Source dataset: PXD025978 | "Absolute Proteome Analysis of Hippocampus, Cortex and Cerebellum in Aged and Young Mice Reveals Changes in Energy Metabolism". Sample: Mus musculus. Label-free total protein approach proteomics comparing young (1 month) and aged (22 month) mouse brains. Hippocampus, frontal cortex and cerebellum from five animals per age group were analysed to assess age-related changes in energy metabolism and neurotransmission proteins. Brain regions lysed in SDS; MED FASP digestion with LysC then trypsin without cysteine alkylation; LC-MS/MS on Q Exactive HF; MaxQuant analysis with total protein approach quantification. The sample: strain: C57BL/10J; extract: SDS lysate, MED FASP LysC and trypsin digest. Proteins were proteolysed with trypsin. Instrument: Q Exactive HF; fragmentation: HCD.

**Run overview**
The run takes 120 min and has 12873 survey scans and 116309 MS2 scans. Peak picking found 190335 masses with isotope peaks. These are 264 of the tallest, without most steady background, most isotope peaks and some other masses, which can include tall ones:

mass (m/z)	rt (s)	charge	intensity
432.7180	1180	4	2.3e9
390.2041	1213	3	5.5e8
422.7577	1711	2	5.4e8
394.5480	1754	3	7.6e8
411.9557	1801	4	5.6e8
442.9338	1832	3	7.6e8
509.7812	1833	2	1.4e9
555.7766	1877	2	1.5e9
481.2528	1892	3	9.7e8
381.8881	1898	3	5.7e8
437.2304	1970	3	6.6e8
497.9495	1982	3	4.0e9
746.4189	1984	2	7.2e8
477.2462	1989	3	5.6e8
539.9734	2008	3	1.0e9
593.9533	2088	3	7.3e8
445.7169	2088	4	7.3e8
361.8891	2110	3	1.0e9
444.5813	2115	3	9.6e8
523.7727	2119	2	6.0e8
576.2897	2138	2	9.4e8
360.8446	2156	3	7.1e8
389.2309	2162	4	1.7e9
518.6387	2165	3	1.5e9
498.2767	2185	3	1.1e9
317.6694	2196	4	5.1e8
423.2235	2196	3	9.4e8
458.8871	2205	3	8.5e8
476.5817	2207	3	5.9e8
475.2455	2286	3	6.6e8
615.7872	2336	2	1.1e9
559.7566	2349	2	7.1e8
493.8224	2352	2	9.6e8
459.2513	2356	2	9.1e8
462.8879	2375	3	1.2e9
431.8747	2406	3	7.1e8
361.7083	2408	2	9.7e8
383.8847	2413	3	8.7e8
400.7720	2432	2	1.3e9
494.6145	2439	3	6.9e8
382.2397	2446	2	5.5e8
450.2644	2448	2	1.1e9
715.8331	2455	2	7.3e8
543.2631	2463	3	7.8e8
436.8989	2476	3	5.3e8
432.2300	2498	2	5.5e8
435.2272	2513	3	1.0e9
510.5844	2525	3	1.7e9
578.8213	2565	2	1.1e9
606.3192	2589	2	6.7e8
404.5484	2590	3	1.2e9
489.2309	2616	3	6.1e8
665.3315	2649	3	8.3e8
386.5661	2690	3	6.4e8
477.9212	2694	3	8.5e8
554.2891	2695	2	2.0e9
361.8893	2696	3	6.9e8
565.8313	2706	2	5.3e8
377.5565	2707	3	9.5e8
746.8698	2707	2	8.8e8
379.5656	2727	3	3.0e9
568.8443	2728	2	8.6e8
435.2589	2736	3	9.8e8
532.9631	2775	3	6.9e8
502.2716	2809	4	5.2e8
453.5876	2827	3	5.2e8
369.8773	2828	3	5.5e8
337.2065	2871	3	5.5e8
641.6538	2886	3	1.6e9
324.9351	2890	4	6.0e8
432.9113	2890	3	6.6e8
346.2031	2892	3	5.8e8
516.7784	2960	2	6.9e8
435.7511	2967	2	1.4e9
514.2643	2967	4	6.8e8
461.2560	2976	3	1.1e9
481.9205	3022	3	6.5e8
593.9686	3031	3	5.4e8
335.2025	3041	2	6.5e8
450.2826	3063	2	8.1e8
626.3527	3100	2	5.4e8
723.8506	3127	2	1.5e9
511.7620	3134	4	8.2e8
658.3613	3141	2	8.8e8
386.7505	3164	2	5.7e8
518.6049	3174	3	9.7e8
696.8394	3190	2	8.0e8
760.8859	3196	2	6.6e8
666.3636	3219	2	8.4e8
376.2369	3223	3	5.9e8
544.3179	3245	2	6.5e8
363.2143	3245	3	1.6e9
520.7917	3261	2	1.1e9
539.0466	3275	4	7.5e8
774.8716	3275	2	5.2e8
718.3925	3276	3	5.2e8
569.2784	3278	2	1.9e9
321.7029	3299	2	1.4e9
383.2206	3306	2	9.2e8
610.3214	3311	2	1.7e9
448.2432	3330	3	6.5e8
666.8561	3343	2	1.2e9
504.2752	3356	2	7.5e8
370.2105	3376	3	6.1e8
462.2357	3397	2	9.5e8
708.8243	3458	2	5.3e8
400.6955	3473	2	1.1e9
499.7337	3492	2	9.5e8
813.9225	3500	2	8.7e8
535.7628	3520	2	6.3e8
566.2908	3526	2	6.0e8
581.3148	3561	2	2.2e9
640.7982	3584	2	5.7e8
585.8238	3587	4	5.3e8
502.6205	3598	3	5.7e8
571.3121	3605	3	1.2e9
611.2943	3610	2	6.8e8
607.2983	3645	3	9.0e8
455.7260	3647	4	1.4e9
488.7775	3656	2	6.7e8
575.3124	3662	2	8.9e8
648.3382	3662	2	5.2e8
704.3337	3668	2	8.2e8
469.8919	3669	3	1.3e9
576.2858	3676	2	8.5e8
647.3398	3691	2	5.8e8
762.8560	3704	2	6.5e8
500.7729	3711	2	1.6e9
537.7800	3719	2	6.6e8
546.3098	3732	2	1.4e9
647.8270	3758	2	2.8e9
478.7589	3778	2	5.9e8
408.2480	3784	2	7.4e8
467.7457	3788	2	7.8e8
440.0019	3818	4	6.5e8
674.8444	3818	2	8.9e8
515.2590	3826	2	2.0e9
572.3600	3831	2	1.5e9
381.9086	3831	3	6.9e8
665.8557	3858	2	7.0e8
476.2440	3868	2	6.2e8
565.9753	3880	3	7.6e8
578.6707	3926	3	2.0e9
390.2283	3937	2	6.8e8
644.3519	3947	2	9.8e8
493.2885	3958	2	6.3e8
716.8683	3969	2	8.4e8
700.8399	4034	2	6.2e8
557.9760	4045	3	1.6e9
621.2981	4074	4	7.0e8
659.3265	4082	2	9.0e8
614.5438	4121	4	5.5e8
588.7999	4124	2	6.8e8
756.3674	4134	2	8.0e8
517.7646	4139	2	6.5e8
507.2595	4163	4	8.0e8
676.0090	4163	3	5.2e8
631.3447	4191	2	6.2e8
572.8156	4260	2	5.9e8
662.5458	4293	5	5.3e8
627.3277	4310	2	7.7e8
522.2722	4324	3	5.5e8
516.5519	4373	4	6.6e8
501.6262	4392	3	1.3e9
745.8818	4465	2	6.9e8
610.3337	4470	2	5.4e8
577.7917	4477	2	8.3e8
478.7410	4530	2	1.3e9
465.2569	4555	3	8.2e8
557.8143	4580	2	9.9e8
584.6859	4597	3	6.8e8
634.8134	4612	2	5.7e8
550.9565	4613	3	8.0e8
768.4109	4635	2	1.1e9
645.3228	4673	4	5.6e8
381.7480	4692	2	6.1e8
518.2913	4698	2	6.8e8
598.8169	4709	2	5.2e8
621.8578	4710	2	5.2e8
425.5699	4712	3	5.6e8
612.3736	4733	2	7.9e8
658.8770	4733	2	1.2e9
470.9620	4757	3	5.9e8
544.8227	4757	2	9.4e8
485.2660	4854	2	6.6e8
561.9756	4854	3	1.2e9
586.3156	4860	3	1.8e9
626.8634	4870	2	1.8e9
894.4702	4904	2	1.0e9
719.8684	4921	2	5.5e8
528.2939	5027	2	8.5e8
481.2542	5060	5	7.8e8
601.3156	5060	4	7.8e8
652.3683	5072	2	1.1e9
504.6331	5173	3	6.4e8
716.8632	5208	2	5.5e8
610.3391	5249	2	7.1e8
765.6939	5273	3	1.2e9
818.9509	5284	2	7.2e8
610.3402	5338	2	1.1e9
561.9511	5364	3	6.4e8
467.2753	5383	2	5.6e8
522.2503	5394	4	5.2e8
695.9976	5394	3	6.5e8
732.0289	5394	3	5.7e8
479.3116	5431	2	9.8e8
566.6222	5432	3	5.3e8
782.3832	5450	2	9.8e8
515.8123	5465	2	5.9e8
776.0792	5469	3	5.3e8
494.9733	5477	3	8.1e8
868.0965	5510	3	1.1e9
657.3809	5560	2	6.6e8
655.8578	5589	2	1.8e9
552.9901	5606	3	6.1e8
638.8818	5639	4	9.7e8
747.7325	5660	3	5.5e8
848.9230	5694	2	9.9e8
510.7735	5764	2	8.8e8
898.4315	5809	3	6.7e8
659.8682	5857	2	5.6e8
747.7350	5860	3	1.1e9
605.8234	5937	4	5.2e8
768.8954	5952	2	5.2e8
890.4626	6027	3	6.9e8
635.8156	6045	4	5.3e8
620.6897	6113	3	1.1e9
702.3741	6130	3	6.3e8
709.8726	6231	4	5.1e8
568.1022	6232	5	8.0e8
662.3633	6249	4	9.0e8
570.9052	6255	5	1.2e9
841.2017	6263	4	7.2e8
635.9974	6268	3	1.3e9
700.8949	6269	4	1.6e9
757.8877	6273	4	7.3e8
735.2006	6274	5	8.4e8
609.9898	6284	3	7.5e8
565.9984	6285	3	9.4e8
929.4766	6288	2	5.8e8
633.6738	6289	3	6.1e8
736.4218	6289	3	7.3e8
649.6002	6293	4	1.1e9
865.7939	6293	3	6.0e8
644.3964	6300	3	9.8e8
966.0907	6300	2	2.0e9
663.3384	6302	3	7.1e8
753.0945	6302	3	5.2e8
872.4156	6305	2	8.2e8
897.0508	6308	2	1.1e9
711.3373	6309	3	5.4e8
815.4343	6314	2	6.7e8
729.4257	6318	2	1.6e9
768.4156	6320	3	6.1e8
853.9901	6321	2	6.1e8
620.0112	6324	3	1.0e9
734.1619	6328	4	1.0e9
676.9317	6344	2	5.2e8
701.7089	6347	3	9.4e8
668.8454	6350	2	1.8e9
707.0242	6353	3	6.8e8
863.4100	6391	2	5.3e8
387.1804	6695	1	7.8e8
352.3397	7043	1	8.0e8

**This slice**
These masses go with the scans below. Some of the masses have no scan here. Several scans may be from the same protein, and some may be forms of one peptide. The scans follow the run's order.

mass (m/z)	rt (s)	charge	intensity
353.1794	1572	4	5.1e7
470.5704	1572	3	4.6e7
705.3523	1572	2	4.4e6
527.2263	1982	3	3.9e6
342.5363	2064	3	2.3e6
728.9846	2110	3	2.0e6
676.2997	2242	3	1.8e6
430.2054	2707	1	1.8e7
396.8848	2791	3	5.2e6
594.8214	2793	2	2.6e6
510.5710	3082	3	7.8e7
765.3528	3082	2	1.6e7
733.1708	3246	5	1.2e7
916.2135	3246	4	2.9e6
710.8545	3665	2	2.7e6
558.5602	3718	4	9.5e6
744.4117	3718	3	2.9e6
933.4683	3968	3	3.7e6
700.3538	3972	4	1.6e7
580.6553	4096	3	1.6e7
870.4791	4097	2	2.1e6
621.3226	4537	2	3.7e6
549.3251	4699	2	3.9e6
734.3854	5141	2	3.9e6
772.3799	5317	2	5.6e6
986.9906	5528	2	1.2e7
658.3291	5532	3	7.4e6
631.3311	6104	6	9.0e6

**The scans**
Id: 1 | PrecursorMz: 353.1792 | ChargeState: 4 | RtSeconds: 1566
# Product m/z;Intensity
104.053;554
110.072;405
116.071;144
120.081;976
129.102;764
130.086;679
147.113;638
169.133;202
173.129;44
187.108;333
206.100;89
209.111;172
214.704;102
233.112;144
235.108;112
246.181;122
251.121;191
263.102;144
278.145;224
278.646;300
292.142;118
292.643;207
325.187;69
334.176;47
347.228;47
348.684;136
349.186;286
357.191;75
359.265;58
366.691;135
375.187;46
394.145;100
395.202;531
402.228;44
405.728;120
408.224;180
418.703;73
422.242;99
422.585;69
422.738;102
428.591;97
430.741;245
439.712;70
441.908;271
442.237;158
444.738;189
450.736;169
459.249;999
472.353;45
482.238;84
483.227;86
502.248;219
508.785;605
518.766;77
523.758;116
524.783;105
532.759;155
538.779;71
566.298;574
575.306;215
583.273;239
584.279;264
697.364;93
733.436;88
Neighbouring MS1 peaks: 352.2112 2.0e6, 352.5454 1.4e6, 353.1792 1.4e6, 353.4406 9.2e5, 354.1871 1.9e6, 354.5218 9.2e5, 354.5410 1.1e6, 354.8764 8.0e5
Best match: MFDVGGQRSERK [secure, 99%]
Annotation: 104.053 (M immonium) | 120.081 (F immonium) | 129.102 (y(1)-H2O) | 130.086 (y(1)-NH3) | 147.113 (y(1)) | 235.108 (FD-CO internal) | 251.121 (a(2)) | 263.102 (FD internal) | 394.145 (b(3)) | 402.228 (y(6)^2+) | 430.741 (y(7)^2+) | 450.736 (y(8)-NH3^2+) | 459.249 (y(8)^2+) | 508.785 (y(9)^2+) | 566.298 (y(10)^2+)

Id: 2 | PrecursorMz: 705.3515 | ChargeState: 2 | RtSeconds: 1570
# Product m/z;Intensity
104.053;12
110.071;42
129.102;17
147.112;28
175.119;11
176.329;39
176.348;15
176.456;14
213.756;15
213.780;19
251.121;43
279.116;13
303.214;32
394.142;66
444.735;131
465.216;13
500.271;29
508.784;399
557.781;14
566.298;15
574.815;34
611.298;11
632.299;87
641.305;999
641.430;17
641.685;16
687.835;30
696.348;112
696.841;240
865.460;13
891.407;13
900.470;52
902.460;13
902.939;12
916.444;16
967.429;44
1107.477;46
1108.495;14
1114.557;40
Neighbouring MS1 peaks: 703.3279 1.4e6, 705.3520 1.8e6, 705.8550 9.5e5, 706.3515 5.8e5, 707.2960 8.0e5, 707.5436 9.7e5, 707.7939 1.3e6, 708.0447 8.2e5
The same neutral mass as scan 1, in a different charge state and at about the same time. The peaks in common include that scan's b(3), y(1), y(9)^2+ and y(10)^2+.
Best match: MFDVGGQRSERK [probable, 90%]
Annotation: 104.053 (M immonium) | 129.102 (y(1)-H2O) | 147.112 (y(1)) | 251.121 (a(2)) | 279.116 (b(2)) | 303.214 (y(2)) | 394.142 (b(3)) | 500.271 (y(9)-NH3^2+) | 508.784 (y(9)^2+) | 557.781 (y(10)-NH3^2+) | 566.298 (y(10)^2+) | 632.299 (b(11)^2+) | 696.348 (prec-H2O^2+) | 696.841 (prec-NH3^2+) | 891.407 (b(8)) | 900.470 (y(8)-NH3) | 1107.477 (b(10)) | 1114.557 (y(10)-NH3)

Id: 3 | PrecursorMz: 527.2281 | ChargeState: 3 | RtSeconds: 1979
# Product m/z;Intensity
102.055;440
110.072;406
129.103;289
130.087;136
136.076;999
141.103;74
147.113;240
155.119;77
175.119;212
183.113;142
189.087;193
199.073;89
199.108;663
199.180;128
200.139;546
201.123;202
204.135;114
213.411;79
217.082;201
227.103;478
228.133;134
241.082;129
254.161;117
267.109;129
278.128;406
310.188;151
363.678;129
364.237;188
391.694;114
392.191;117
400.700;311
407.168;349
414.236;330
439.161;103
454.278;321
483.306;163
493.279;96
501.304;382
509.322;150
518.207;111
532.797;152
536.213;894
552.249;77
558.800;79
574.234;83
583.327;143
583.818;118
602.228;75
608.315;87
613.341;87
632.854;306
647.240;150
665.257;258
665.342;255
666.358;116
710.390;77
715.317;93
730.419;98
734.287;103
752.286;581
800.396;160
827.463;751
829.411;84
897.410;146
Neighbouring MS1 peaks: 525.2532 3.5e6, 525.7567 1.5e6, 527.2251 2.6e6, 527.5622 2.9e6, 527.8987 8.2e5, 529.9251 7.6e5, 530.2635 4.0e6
Best match: IIHEDGYSEEECR [secure, 99%]
Annotation: 102.055 (E immonium) | 110.072 (H immonium) | 136.076 (Y immonium) | 175.119 (y(1)) | 199.180 (a(2)) | 278.128 (y(2)) | 364.237 (b(3)) | 407.168 (y(3)) | 493.279 (b(4)) | 518.207 (y(4)-H2O) | 536.213 (y(4)) | 647.240 (y(5)-H2O) | 665.257 (y(5)) | 734.287 (y(6)-H2O) | 752.286 (y(6)) | 897.410 (b(8)-H2O)

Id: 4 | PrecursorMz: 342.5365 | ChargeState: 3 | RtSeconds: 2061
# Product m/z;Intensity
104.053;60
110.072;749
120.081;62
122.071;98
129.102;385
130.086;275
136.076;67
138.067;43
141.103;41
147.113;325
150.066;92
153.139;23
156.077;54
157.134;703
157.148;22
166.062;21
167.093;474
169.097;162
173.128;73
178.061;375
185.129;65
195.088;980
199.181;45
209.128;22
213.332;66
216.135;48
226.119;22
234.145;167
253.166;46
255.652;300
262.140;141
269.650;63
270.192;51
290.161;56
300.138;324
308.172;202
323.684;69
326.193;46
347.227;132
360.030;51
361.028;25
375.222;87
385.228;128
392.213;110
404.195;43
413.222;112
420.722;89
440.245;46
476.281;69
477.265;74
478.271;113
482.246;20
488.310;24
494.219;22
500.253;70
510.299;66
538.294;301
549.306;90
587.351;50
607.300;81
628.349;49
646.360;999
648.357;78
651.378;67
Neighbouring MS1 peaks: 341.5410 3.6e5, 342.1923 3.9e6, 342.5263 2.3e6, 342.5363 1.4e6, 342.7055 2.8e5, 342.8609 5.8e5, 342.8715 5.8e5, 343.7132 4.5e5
Best match: LRMHIIDK [secure, 99%]
Annotation: 104.053 (M immonium) | 110.072 (H immonium) | 129.102 (y(1)-H2O) | 130.086 (y(1)-NH3) | 147.113 (y(1)) | 209.128 (y(5)^3+) | 253.166 (b(2)-NH3) | 262.140 (y(2)) | 269.650 (b(4)^2+) | 270.192 (b(2)) | 326.193 (b(5)^2+) | 375.222 (y(3)) | 440.245 (b(7)^2+) | 488.310 (y(4)) | 510.299 (a(4)) | 538.294 (b(4)) | 651.378 (b(5))

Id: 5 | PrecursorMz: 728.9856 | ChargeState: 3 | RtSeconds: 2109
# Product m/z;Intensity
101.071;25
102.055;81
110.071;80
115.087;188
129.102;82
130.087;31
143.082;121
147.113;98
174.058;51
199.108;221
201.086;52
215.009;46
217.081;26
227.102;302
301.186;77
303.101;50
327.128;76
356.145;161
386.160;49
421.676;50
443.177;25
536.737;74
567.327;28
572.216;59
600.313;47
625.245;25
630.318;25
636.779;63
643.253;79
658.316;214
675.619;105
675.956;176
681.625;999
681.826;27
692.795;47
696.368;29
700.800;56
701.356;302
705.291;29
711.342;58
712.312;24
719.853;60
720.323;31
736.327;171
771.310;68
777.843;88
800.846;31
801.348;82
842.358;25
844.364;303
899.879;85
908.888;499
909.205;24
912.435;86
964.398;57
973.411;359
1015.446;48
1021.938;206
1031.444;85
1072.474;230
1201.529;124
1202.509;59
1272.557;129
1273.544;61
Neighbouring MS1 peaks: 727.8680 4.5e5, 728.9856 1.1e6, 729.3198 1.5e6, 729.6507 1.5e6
Best match: AAPEESEAQAEGCSEERTYK [secure, 99%]
Annotation: 101.071 (Q immonium) | 102.055 (E immonium) | 115.087 (a(2)) | 129.102 (y(1)-H2O) | 130.087 (y(1)-NH3) | 143.082 (b(2)) | 147.113 (y(1)) | 199.108 (PE-CO internal) | 201.086 (EA internal) | 217.081 (ES internal) | 227.102 (PE internal) | 356.145 (PEE internal) | 443.177 (PEES internal) | 536.737 (y(9)^2+) | 567.327 (y(4)) | 572.216 (PEESE internal) | 636.779 (y(11)^2+) | 643.253 (PEESEA internal) | 681.625 (y(18)^3+) | 696.368 (y(5)) | 700.800 (y(12)^2+) | 736.327 (y(13)^2+) | 800.846 (y(14)^2+) | 844.364 (y(15)^2+) | 899.879 (y(16)-H2O^2+) | 908.888 (y(16)^2+) | 912.435 (y(7)) | 964.398 (y(17)-H2O^2+) | 973.411 (y(17)^2+) | 1015.446 (y(8)) | 1021.938 (y(18)^2+) | 1072.474 (y(9)) | 1201.529 (y(10)) | 1272.557 (y(11))

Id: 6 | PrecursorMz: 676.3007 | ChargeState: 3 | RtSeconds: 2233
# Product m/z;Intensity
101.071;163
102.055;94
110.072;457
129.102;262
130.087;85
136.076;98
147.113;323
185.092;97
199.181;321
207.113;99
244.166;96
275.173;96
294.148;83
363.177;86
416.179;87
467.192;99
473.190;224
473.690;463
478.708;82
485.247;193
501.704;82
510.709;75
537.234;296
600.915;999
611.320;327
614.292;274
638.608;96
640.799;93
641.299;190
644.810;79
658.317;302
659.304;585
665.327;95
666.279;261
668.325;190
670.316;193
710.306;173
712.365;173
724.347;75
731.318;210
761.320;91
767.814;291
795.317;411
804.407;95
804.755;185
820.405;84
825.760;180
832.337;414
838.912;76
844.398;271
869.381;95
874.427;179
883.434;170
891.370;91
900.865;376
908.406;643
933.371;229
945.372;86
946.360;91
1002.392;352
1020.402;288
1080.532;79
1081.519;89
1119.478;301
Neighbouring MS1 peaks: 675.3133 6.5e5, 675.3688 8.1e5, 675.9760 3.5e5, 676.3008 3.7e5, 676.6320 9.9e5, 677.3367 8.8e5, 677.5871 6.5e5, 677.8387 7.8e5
Best match: IIHEDGYSEEECRQYR [probable, 90%]
Annotation: 101.071 (Q immonium) | 102.055 (E immonium) | 110.072 (H immonium) | 136.076 (Y immonium) | 199.181 (a(2)) | 363.177 (y(5)^2+) | 600.915 (y(14)^3+) | 638.608 (y(15)^3+) | 665.327 (b(6)) | 710.306 (y(11)^2+) | 767.814 (y(12)^2+) | 832.337 (y(13)^2+) | 900.865 (y(14)^2+)

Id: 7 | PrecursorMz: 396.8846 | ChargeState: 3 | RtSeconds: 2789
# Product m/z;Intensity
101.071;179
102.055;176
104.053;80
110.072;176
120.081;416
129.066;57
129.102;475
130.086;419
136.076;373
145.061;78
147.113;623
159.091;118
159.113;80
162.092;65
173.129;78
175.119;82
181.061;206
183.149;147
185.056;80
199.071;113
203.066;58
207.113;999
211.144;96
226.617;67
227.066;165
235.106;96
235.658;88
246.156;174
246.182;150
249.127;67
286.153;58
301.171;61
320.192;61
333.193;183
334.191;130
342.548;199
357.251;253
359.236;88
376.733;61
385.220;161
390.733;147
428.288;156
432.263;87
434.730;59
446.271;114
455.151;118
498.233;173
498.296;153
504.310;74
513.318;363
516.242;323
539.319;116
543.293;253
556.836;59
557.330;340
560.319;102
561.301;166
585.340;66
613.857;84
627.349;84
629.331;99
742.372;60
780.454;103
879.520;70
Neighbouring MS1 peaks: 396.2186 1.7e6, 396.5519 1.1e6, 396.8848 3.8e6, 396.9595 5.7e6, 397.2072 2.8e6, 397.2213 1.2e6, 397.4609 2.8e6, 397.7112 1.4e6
Best match: ERETLQVWK [secure, 99%]
Annotation: 101.071 (Q immonium) | 102.055 (a(1)) | 129.102 (y(1)-H2O) | 130.086 (y(1)-NH3) | 147.113 (y(1)) | 159.091 (W immonium) | 286.153 (b(2)) | 333.193 (y(2)) | 432.263 (y(3)) | 498.233 (b(4)-H2O) | 516.242 (b(4)) | 543.293 (y(4)-NH3) | 560.319 (y(4)) | 629.331 (b(5))

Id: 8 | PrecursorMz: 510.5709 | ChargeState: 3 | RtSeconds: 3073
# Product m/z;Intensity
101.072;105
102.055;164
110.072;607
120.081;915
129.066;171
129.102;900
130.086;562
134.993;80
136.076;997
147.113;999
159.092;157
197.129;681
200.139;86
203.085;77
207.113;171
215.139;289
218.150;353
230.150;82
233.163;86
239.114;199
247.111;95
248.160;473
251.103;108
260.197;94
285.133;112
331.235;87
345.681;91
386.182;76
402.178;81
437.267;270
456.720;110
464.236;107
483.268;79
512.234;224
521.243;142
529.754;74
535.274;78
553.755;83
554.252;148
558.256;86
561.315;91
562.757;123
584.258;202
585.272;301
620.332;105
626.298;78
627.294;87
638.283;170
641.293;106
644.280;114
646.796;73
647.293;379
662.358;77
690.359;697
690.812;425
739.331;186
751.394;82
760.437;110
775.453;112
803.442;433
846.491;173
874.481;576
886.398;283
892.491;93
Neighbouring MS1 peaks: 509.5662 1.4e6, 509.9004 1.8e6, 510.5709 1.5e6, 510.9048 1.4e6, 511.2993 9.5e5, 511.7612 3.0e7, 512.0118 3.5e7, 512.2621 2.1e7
Best match: EIYTHFTCATDTK [secure, 99%]
Annotation: 102.055 (a(1)) | 110.072 (H immonium) | 120.081 (F immonium) | 129.102 (y(1)-H2O) | 130.086 (y(1)-NH3) | 136.076 (Y immonium) | 147.113 (y(1)) | 215.139 (a(2)) | 230.150 (y(2)-H2O) | 239.114 (TH internal) | 248.160 (y(2)) | 285.133 (HF internal) | 386.182 (THF internal) | 402.178 (YTH internal) | 464.236 (y(4)) | 512.234 (y(9)^2+) | 535.274 (y(5)) | 553.755 (y(10)-H2O^2+) | 562.757 (y(10)^2+) | 584.258 (b(10)^2+) | 626.298 (b(5)-H2O) | 638.283 (y(6)) | 739.331 (y(7)) | 886.398 (y(8))

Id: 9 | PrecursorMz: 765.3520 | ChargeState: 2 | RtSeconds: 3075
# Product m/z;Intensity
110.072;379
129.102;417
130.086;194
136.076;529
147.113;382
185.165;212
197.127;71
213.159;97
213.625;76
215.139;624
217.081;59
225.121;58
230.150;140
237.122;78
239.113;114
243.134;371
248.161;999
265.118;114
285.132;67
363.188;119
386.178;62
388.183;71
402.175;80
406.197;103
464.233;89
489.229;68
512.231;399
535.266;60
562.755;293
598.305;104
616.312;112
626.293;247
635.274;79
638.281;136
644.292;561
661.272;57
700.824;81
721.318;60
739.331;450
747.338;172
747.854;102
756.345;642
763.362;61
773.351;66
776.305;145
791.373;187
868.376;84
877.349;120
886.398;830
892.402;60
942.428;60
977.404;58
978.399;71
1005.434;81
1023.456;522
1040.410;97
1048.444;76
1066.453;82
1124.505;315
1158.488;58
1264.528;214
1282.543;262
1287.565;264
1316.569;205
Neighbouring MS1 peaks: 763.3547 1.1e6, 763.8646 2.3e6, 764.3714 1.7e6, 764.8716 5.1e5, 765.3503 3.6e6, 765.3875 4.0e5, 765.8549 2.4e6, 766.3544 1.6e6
The same neutral mass as scan 8, in a different charge state and at about the same time. Shared peaks include scan 8's y(1), y(2), y(4), y(6), y(7), y(8), y(9)^2+ and y(10)^2+.
Best match: EIYTHFTCATDTK [secure, 99%]
Annotation: 110.072 (H immonium) | 129.102 (y(1)-H2O) | 130.086 (y(1)-NH3) | 136.076 (Y immonium) | 147.113 (y(1)) | 215.139 (a(2)) | 217.081 (TD internal) | 225.121 (b(2)-H2O) | 230.150 (y(2)-H2O) | 237.122 (YT-CO internal) | 239.113 (TH internal) | 243.134 (b(2)) | 248.161 (y(2)) | 265.118 (YT internal) | 285.132 (HF internal) | 363.188 (y(3)) | 388.183 (b(3)-H2O) | 402.175 (YTH internal) | 406.197 (b(3)) | 464.233 (y(4)) | 489.229 (b(4)-H2O) | 512.231 (y(9)^2+) | 562.755 (y(10)^2+) | 626.293 (b(5)-H2O) | 638.281 (y(6)) | 700.824 (y(12)^2+) | 721.318 (y(7)-H2O) | 739.331 (y(7)) | 756.345 (prec-H2O^2+) | 791.373 (b(6)) | 886.398 (y(8)) | 1023.456 (y(9)) | 1124.505 (y(10)) | 1264.528 (b(11)-H2O) | 1282.543 (b(11)) | 1287.565 (y(11))

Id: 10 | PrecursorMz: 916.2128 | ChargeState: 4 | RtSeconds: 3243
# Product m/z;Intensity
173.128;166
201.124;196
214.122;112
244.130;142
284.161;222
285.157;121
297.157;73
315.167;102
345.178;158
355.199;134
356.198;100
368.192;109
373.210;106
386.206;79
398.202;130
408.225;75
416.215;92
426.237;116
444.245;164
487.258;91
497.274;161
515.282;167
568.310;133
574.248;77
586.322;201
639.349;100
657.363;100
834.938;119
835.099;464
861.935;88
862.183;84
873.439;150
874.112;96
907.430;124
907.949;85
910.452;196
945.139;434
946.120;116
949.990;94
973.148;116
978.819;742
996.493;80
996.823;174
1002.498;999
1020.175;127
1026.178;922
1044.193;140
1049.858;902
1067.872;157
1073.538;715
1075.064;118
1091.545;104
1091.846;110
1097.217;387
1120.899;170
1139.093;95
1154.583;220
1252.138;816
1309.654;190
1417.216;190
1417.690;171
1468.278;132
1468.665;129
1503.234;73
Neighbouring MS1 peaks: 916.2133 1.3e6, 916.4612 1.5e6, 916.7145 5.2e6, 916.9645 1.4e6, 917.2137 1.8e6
Best match: VTTAAAAAATSQDPEQHLTELREPASGTNQRQPSK [probable, 90%]
Annotation: 173.128 (a(2)) | 201.124 (b(2)) | 244.130 (TAA internal) | 284.161 (b(3)-H2O) | 285.157 (AAAA internal) | 315.167 (TAAA internal) | 345.178 (TTAA internal) | 355.199 (b(4)-H2O) | 368.192 (y(10)^3+) | 373.210 (b(4)) | 426.237 (b(5)-H2O) | 444.245 (b(5)) | 497.274 (b(6)-H2O) | 515.282 (b(6)) | 568.310 (b(7)-H2O) | 586.322 (b(7)) | 639.349 (b(8)-H2O) | 657.363 (b(8)) | 834.938 (y(15)^2+) | 835.099 (y(22)^3+) | 873.439 (y(23)^3+) | 945.139 (y(25)^3+) | 949.990 (y(17)^2+) | 978.819 (y(26)^3+) | 1002.498 (y(27)^3+) | 1026.178 (y(28)^3+) | 1049.858 (y(29)^3+) | 1073.538 (y(30)^3+) | 1075.064 (y(19)^2+) | 1097.217 (y(31)^3+) | 1120.899 (y(32)^3+) | 1139.093 (y(20)^2+) | 1154.583 (y(33)^3+) | 1252.138 (y(22)^2+) | 1309.654 (y(23)^2+) | 1417.216 (y(25)^2+) | 1503.234 (y(27)^2+)

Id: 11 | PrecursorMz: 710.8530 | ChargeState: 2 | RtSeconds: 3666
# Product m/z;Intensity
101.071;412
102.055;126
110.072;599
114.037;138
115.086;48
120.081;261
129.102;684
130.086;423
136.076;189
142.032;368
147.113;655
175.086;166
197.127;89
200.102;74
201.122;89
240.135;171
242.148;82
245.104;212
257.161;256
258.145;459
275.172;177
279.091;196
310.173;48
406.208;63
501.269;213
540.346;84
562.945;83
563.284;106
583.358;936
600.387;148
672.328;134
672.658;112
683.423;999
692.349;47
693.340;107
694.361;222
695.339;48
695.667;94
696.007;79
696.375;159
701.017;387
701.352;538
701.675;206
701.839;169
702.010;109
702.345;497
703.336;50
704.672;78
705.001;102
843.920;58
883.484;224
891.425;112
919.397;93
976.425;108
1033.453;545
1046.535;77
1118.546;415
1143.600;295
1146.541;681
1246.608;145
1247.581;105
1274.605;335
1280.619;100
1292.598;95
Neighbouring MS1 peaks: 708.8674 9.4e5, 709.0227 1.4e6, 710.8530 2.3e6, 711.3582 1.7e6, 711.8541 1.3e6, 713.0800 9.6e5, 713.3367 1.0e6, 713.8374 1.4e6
Best match: (pyro)-QISSNRCFGGLQK [probable, 90%]
Annotation: 101.071 (Q immonium) | 120.081 (F immonium) | 129.102 (y(1)-H2O) | 130.086 (y(1)-NH3) | 147.113 (y(1)) | 197.127 (a(2)) | 257.161 (y(2)-H2O) | 258.145 (y(2)-NH3) | 275.172 (y(2)) | 701.839 (prec-H2O^2+) | 702.345 (prec-NH3^2+) | 919.397 (b(8)) | 976.425 (b(9)) | 1033.453 (b(10)) | 1118.546 (a(11)) | 1146.541 (b(11)) | 1246.608 (a(12)) | 1274.605 (b(12))

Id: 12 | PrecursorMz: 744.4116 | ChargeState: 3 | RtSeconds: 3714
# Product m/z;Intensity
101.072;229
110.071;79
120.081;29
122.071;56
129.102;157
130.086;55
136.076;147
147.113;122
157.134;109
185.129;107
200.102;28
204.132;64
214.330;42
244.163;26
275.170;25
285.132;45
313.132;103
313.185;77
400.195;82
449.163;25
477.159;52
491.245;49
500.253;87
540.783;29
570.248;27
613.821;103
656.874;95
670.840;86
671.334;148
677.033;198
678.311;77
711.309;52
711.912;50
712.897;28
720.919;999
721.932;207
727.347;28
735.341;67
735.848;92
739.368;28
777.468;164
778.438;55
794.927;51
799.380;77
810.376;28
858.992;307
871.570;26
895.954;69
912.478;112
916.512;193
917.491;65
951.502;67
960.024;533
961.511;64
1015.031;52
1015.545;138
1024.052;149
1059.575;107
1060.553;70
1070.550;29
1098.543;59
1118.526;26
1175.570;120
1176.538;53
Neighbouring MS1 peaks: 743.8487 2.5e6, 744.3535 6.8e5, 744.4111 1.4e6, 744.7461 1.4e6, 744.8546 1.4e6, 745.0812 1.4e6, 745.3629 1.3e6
Best match: IAQSDYIPTQQDVLRTRVK [secure, 99%]
Annotation: 101.072 (Q immonium) | 129.102 (y(1)-H2O) | 130.086 (y(1)-NH3) | 136.076 (Y immonium) | 147.113 (y(1)) | 157.134 (a(2)) | 185.129 (b(2)) | 200.102 (AQ internal) | 313.185 (b(3)) | 678.311 (b(6)) | 711.912 (y(12)-H2O^2+) | 720.919 (y(12)^2+) | 777.468 (y(13)^2+) | 858.992 (y(14)^2+) | 916.512 (y(15)^2+) | 951.502 (y(16)-NH3^2+) | 960.024 (y(16)^2+) | 1015.545 (y(17)-NH3^2+) | 1024.052 (y(17)^2+) | 1059.575 (y(18)^2+)

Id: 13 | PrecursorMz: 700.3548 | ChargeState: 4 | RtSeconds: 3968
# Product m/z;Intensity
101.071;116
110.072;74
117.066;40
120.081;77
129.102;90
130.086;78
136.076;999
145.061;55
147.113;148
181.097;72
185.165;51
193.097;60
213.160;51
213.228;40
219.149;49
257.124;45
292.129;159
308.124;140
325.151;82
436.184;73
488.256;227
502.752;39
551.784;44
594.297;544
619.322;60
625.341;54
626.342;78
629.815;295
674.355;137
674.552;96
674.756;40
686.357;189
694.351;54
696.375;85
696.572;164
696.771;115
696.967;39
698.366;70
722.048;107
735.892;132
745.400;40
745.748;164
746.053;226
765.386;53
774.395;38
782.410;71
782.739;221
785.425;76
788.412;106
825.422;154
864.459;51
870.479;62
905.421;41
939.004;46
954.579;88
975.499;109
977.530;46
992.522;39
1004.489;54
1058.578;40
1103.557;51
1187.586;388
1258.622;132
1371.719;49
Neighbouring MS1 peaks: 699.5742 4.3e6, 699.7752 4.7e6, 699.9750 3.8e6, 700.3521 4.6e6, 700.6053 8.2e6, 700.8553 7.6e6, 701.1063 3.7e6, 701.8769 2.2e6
Best match: SGYQQAASEHGLVVIAPDTSPRGCNIK [secure, 99%]
Annotation: 101.071 (Q immonium) | 110.072 (H immonium) | 117.066 (a(2)) | 129.102 (y(1)-H2O) | 130.086 (y(1)-NH3) | 136.076 (Y immonium) | 145.061 (b(2)) | 147.113 (y(1)) | 185.165 (LV-CO internal) | 213.160 (LV internal) | 257.124 (QQ internal) | 292.129 (YQ internal) | 308.124 (b(3)) | 436.184 (b(4)) | 488.256 (y(9)^2+) | 594.297 (y(11)^2+) | 626.342 (y(18)^3+) | 629.815 (y(12)^2+) | 686.357 (y(13)^2+) | 698.366 (y(20)^3+) | 722.048 (y(21)^3+) | 735.892 (y(14)^2+) | 785.425 (y(15)^2+) | 788.412 (y(23)^3+) | 870.479 (y(17)^2+) | 939.004 (y(18)^2+) | 975.499 (y(9)) | 1187.586 (y(11)) | 1258.622 (y(12)) | 1371.719 (y(13))

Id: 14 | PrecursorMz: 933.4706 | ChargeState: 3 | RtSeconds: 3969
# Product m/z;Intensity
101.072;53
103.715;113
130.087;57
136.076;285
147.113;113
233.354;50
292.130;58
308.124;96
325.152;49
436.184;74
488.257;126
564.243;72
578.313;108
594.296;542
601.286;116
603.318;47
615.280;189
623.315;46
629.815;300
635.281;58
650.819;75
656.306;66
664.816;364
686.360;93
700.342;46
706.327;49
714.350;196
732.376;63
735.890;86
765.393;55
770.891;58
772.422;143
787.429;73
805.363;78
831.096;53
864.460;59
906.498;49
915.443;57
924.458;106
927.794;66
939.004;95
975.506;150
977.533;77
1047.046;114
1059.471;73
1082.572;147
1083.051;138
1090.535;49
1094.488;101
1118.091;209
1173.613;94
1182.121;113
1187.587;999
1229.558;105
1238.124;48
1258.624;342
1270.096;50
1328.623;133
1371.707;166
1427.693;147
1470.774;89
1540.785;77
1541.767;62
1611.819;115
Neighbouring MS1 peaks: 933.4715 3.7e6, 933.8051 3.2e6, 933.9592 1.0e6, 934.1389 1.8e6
Same neutral mass as scan 13, at another charge and at about the same time. Recurring here: that scan's y(11), y(11)^2+, y(12), y(12)^2+, y(13), y(13)^2+, y(14)^2+ and y(18)^2+.
Best match: SGYQQAASEHGLVVIAPDTSPRGCNIK [secure, 99%]
Annotation: 101.072 (Q immonium) | 130.087 (y(1)-NH3) | 136.076 (Y immonium) | 147.113 (y(1)) | 292.130 (YQ internal) | 308.124 (b(3)) | 436.184 (b(4)) | 488.257 (y(9)^2+) | 564.243 (b(5)) | 594.296 (y(11)^2+) | 615.280 (b(12)^2+) | 629.815 (y(12)^2+) | 635.281 (b(6)) | 656.306 (b(13)-NH3^2+) | 664.816 (b(13)^2+) | 686.360 (y(13)^2+) | 714.350 (b(14)^2+) | 735.890 (y(14)^2+) | 770.891 (b(15)^2+) | 787.429 (y(7)) | 831.096 (y(24)^3+) | 927.794 (prec-NH3^3+) | 939.004 (y(18)^2+) | 975.506 (y(9)) | 1047.046 (y(20)^2+) | 1082.572 (y(21)^2+) | 1090.535 (y(10)) | 1118.091 (y(22)^2+) | 1173.613 (y(23)-NH3^2+) | 1182.121 (y(23)^2+) | 1187.587 (y(11)) | 1229.558 (b(12)) | 1258.624 (y(12)) | 1270.096 (b(25)^2+) | 1328.623 (b(13)) | 1371.707 (y(13)) | 1427.693 (b(14)) | 1470.774 (y(14)) | 1540.785 (b(15)) | 1611.819 (b(16))

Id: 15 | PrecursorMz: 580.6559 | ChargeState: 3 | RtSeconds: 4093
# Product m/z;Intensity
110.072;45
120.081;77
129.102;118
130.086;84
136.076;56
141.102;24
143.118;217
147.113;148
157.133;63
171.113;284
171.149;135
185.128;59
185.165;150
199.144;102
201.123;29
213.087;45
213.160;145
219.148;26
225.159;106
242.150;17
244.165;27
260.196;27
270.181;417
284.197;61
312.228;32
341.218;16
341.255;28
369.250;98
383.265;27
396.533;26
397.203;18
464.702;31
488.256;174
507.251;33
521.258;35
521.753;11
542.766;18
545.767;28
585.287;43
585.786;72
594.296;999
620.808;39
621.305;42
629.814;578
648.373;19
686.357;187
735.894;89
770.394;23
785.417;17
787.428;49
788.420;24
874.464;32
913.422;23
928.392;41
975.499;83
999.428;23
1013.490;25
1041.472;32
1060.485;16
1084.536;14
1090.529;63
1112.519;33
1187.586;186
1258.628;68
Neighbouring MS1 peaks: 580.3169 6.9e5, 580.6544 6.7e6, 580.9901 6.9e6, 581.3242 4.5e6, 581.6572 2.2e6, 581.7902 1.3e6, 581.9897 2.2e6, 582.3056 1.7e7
Against scan 14, the neutral mass is about 1058.44 Da lighter. Recurring here: that scan's y(9)^2+, y(10), y(11), y(11)^2+, y(12), y(12)^2+, y(13)^2+ and y(14)^2+. Shifted by that mass: that scan's b(12) to 171.113 (b(2) here), b(13) to 270.181 (b(3) here), b(14) to 369.250 (b(4) here).
Best match: GLVVIAPDTSPRGCNIK [secure, 99%]
Annotation: 129.102 (y(1)-H2O) | 130.086 (y(1)-NH3) | 143.118 (a(2)) | 147.113 (y(1)) | 157.133 (IA-CO internal) | 171.113 (b(2)) | 171.149 (VV-CO internal) | 185.128 (IA internal) | 185.165 (LV-CO internal) | 199.144 (VV internal) | 213.087 (PD internal) | 213.160 (LV internal) | 260.196 (y(2)) | 270.181 (b(3)) | 284.197 (VIA internal) | 312.228 (LVV internal) | 341.255 (a(4)) | 369.250 (b(4)) | 383.265 (VVIA internal) | 488.256 (y(9)^2+) | 545.767 (y(10)^2+) | 585.287 (y(11)-H2O^2+) | 585.786 (y(11)-NH3^2+) | 594.296 (y(11)^2+) | 620.808 (y(12)-H2O^2+) | 621.305 (y(12)-NH3^2+) | 629.814 (y(12)^2+) | 686.357 (y(13)^2+) | 735.894 (y(14)^2+) | 770.394 (y(7)-NH3) | 785.417 (y(15)^2+) | 787.428 (y(7)) | 788.420 (b(16)-H2O^2+) | 874.464 (y(8)) | 975.499 (y(9)) | 1090.529 (y(10)) | 1187.586 (y(11)) | 1258.628 (y(12))

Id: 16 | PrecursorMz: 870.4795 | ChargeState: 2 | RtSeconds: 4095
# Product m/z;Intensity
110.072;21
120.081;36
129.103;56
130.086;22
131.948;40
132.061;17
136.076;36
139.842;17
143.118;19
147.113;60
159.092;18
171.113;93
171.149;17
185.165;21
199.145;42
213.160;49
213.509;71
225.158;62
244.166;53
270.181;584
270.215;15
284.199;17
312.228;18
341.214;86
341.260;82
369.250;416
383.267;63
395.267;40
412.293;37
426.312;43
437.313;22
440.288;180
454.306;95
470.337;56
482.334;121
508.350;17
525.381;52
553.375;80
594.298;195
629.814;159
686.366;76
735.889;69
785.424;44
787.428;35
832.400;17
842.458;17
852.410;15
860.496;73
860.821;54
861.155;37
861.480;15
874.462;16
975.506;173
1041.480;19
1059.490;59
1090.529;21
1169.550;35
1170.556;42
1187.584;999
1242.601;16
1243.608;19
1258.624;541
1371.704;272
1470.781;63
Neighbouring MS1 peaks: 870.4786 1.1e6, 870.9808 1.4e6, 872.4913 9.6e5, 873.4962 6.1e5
Same neutral mass as scan 15, in a different charge state and at about the same time. Recurring here: that scan's y(9), y(10), y(11), y(11)^2+, y(12), y(12)^2+, y(14)^2+ and y(15)^2+.
Best match: GLVVIAPDTSPRGCNIK [secure, 99%]
Annotation: 129.103 (y(1)-H2O) | 130.086 (y(1)-NH3) | 143.118 (a(2)) | 147.113 (y(1)) | 171.113 (b(2)) | 171.149 (VV-CO internal) | 185.165 (LV-CO internal) | 199.145 (VV internal) | 213.160 (LV internal) | 270.181 (b(3)) | 284.199 (VIA internal) | 312.228 (LVV internal) | 369.250 (b(4)) | 383.267 (VVIA internal) | 482.334 (b(5)) | 553.375 (b(6)) | 594.298 (y(11)^2+) | 629.814 (y(12)^2+) | 735.889 (y(14)^2+) | 785.424 (y(15)^2+) | 787.428 (y(7)) | 861.480 (prec-H2O^2+) | 874.462 (y(8)) | 975.506 (y(9)) | 1090.529 (y(10)) | 1170.556 (y(11)-NH3) | 1187.584 (y(11)) | 1258.624 (y(12)) | 1371.704 (y(13)) | 1470.781 (y(14))

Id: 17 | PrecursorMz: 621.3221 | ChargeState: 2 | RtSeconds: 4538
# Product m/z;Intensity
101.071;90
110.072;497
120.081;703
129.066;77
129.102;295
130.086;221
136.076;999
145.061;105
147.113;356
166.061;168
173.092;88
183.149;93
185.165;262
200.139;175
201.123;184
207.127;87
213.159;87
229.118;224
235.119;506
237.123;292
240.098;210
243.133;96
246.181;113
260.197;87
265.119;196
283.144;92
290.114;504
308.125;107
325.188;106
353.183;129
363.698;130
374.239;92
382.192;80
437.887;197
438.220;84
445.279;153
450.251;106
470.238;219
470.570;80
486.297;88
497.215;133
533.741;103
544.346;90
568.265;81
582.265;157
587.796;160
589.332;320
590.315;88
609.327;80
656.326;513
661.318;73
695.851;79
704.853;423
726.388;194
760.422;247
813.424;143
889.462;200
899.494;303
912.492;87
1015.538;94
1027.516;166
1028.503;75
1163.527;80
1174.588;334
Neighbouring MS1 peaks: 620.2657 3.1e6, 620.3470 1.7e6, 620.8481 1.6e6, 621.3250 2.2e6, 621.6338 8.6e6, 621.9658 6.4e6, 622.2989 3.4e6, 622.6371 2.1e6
Best match: (pyro)-QQIESEVANLK [secure, 99%]
Annotation: 101.071 (Q immonium) | 129.102 (y(1)-H2O) | 130.086 (y(1)-NH3) | 147.113 (y(1)) | 240.098 (b(2)) | 260.197 (y(2)) | 325.188 (a(3)) | 353.183 (b(3)) | 374.239 (y(3)) | 445.279 (y(4)) | 544.346 (y(5)) | 760.422 (y(7)) | 889.462 (y(8))

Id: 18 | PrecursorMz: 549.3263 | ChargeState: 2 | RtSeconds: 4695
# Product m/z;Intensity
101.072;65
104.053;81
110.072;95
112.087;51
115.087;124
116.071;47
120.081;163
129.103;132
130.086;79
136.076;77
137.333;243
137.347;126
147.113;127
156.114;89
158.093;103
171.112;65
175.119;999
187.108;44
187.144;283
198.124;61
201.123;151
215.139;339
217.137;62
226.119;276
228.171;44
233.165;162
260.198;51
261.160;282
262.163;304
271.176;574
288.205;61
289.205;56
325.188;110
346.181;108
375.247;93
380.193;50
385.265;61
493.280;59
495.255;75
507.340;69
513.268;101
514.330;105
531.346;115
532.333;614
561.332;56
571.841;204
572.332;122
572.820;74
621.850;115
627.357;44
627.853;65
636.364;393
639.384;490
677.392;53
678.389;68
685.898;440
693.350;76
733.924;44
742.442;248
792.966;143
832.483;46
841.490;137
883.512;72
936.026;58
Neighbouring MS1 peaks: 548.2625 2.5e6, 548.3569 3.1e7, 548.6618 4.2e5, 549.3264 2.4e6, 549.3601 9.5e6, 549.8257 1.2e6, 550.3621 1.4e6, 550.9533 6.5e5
Best match: not identified

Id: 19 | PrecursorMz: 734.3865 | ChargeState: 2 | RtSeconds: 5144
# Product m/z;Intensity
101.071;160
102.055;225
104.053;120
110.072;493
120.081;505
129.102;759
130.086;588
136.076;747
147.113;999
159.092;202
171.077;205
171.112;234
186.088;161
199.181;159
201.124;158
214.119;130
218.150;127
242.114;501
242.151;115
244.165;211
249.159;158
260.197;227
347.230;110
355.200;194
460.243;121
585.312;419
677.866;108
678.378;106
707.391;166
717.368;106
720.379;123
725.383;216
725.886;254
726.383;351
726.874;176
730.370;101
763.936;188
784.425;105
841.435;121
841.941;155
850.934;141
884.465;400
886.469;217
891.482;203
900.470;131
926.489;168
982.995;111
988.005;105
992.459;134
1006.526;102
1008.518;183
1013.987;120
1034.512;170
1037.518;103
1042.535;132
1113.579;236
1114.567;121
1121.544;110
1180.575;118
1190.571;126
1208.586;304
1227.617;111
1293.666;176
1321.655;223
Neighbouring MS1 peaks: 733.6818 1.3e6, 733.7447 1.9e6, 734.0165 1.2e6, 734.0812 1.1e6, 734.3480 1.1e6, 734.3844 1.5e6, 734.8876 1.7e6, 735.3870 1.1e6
Best match: (ac)-AGAIASRMSFSSLK [secure, 99%]
Annotation: 104.053 (M immonium) | 120.081 (F immonium) | 129.102 (y(1)-H2O) | 130.086 (y(1)-NH3) | 147.113 (y(1)) | 171.077 (b(2)) | 214.119 (a(3)) | 242.114 (b(3)) | 242.151 (GAI internal) | 260.197 (y(2)) | 347.230 (y(3)) | 355.200 (b(4)) | 677.866 (y(13)^2+) | 725.383 (prec-H2O^2+) | 725.886 (prec-H2O^2+ M+1) | 726.383 (prec-H2O^2+ M+2) | 1034.512 (b(10)) | 1042.535 (y(9)) | 1113.579 (y(10)) | 1121.544 (b(11)) | 1180.575 (a(12)) | 1190.571 (b(12)-H2O) | 1208.586 (b(12)) | 1293.666 (a(13)) | 1321.655 (b(13))

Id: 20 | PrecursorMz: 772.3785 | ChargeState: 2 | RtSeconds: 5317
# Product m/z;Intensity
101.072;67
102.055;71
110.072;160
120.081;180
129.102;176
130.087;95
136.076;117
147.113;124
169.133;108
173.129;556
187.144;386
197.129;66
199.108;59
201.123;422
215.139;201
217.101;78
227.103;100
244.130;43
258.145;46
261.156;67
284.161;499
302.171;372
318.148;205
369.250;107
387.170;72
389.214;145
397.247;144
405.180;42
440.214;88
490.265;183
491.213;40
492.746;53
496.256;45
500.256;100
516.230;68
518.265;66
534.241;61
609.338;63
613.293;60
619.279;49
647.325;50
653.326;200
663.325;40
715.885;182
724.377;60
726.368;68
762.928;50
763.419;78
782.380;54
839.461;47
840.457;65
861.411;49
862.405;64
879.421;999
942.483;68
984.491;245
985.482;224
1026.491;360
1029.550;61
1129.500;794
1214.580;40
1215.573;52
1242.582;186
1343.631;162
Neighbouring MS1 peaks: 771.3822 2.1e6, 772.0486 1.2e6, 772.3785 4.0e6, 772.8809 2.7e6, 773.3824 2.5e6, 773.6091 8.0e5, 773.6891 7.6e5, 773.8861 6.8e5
Best match: SLTICFPEYTGANK [secure, 99%]
Annotation: 102.055 (E immonium) | 120.081 (F immonium) | 129.102 (y(1)-H2O) | 130.087 (y(1)-NH3) | 136.076 (Y immonium) | 147.113 (y(1)) | 173.129 (a(2)) | 187.144 (LT-CO internal) | 197.129 (LT-H2O internal) | 199.108 (PE-CO internal) | 201.123 (b(2)) | 215.139 (LT internal) | 217.101 (IC internal) | 227.103 (PE internal) | 244.130 (y(2)-NH3) | 261.156 (y(2)) | 284.161 (b(3)-H2O) | 302.171 (b(3)) | 318.148 (TIC internal) | 389.214 (y(4)) | 397.247 (b(4)-H2O) | 440.214 (y(8)^2+) | 490.265 (y(5)) | 491.213 (PEYT internal) | 500.256 (b(5)-H2O) | 518.265 (b(5)) | 647.325 (b(6)-H2O) | 653.326 (y(6)) | 861.411 (y(8)-H2O) | 879.421 (y(8)) | 1026.491 (y(9)) | 1129.500 (y(10)) | 1242.582 (y(11)) | 1343.631 (y(12))

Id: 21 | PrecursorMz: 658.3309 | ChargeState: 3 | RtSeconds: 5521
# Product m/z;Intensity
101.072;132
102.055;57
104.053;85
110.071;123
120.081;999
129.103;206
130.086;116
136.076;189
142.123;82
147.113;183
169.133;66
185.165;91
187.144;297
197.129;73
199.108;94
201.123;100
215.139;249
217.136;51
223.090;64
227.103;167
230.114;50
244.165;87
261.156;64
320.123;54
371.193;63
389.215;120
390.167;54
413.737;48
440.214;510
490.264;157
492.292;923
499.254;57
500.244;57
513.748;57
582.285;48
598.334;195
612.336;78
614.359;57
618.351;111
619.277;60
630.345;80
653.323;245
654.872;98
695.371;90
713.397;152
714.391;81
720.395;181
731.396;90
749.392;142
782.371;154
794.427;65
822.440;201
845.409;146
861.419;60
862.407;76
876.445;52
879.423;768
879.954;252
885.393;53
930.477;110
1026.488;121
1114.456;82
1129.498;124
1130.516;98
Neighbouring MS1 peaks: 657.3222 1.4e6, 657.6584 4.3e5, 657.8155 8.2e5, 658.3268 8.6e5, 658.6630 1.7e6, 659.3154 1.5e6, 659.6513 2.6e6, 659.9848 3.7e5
Relative to scan 20, the neutral mass is about 429.23 Da heavier. Recurring here: that scan's y(2), y(4), y(5), y(6), y(8), y(8)^2+, y(9) and y(10). Shifted by that mass: that scan's b(2) to 630.345 (b(6) here), b(3) to 731.396 (b(7) here).
Best match: ITQSSLTICFPEYTGANK [secure, 99%]
Annotation: 101.072 (Q immonium) | 102.055 (E immonium) | 120.081 (F immonium) | 129.103 (y(1)-H2O) | 130.086 (y(1)-NH3) | 136.076 (Y immonium) | 147.113 (y(1)) | 187.144 (a(2)) | 197.129 (b(2)-H2O) | 199.108 (PE-CO internal) | 201.123 (SL internal) | 215.139 (b(2)) | 227.103 (PE internal) | 230.114 (TQ internal) | 261.156 (y(2)) | 389.215 (y(4)) | 390.167 (PEY internal) | 440.214 (y(8)^2+) | 490.264 (y(5)) | 499.254 (b(5)-H2O) | 513.748 (y(9)^2+) | 612.336 (b(6)-H2O) | 619.277 (PEYTGA internal) | 630.345 (b(6)) | 653.323 (y(6)) | 731.396 (b(7)) | 782.371 (y(7)) | 861.419 (y(8)-H2O) | 879.423 (y(8)) | 1026.488 (y(9)) | 1129.498 (y(10))

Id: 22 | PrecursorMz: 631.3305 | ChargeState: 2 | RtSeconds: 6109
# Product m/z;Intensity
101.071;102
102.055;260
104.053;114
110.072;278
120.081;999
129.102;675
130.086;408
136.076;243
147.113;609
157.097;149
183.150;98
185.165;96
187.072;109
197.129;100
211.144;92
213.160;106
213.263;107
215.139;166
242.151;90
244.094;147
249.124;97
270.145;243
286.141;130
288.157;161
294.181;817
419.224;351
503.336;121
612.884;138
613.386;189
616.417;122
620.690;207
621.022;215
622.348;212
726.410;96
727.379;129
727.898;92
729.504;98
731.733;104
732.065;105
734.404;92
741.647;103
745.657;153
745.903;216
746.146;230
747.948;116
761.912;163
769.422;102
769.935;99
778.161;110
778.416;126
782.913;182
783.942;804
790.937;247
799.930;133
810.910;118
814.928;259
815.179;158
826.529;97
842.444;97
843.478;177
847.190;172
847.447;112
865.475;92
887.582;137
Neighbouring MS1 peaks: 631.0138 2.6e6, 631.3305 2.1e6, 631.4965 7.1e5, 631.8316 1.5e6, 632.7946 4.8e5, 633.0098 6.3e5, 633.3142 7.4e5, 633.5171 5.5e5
Best match: none found

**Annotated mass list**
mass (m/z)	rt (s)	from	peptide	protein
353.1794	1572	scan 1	MFDVGGQRSERK	Gnai2 (or a close relative)
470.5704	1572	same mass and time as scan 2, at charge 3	MFDVGGQRSERK	Gnai2 (or a close relative)
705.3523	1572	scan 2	MFDVGGQRSERK	Gnai2 (or a close relative)
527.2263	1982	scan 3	IIHEDGYSEEECR	Gnai2
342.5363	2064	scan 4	LRMHIIDK	Renbp
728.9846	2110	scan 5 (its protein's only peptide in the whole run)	AAPEESEAQAEGCSEERTYK	Nhp2 (rests on one peptide)
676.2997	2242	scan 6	IIHEDGYSEEECRQYR	Gnai2
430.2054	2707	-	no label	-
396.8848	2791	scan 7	ERETLQVWK	Renbp
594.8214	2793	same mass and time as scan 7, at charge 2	ERETLQVWK	Renbp
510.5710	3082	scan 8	EIYTHFTCATDTK	Gnai2 (or a close relative)
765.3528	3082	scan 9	EIYTHFTCATDTK	Gnai2 (or a close relative)
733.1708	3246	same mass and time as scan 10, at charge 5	VTTAAAAAATSQDPEQHLTELREPASGTNQRQPSK	Cops7a
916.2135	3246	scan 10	VTTAAAAAATSQDPEQHLTELREPASGTNQRQPSK	Cops7a
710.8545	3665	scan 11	(pyro)-QISSNRCFGGLQK	Esd
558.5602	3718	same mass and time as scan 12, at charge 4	IAQSDYIPTQQDVLRTRVK	Gnai2
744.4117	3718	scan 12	IAQSDYIPTQQDVLRTRVK	Gnai2
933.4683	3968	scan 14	SGYQQAASEHGLVVIAPDTSPRGCNIK	Esd
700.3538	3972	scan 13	SGYQQAASEHGLVVIAPDTSPRGCNIK	Esd
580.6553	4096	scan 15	GLVVIAPDTSPRGCNIK	Esd
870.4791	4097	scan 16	GLVVIAPDTSPRGCNIK	Esd
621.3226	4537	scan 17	(pyro)-QQIESEVANLK	Cops7a
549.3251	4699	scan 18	no label	-
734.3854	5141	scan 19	(ac)-AGAIASRMSFSSLK	Nf2
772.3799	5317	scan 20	SLTICFPEYTGANK	Gnai2
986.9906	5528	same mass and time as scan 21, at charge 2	ITQSSLTICFPEYTGANK	Gnai2
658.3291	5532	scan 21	ITQSSLTICFPEYTGANK	Gnai2
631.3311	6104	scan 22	no label	-

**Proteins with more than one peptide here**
- Scans 1, 2, 3, 6, 8, 9, 12, 20 and 21: 7 peptides of Guanine nucleotide-binding protein G(i) subunit alpha-2 (Gnai2, P08752). These scans cover residues 55-70, 163-181, 199-210, 279-296 and 319-331 of its 355 residues. 2 of the peptides could also come from a close relative.
- Scans 4 and 7: 2 peptides of N-acylglucosamine 2-epimerase (Renbp, P82343). These scans cover residues 4-12 and 268-275 of its 419 residues.
- Scans 10 and 17: 2 peptides of COP9 signalosome complex subunit 7a (Cops7a, Q9CZ04). These scans cover residues 207-217 and 222-256 of its 275 residues.
- Scans 11, 13, 14, 15 and 16: 3 peptides of S-formylglutathione hydrolase (Esd, Q9R0P3). These scans cover residues 5-17 and 65-91 of its 282 residues.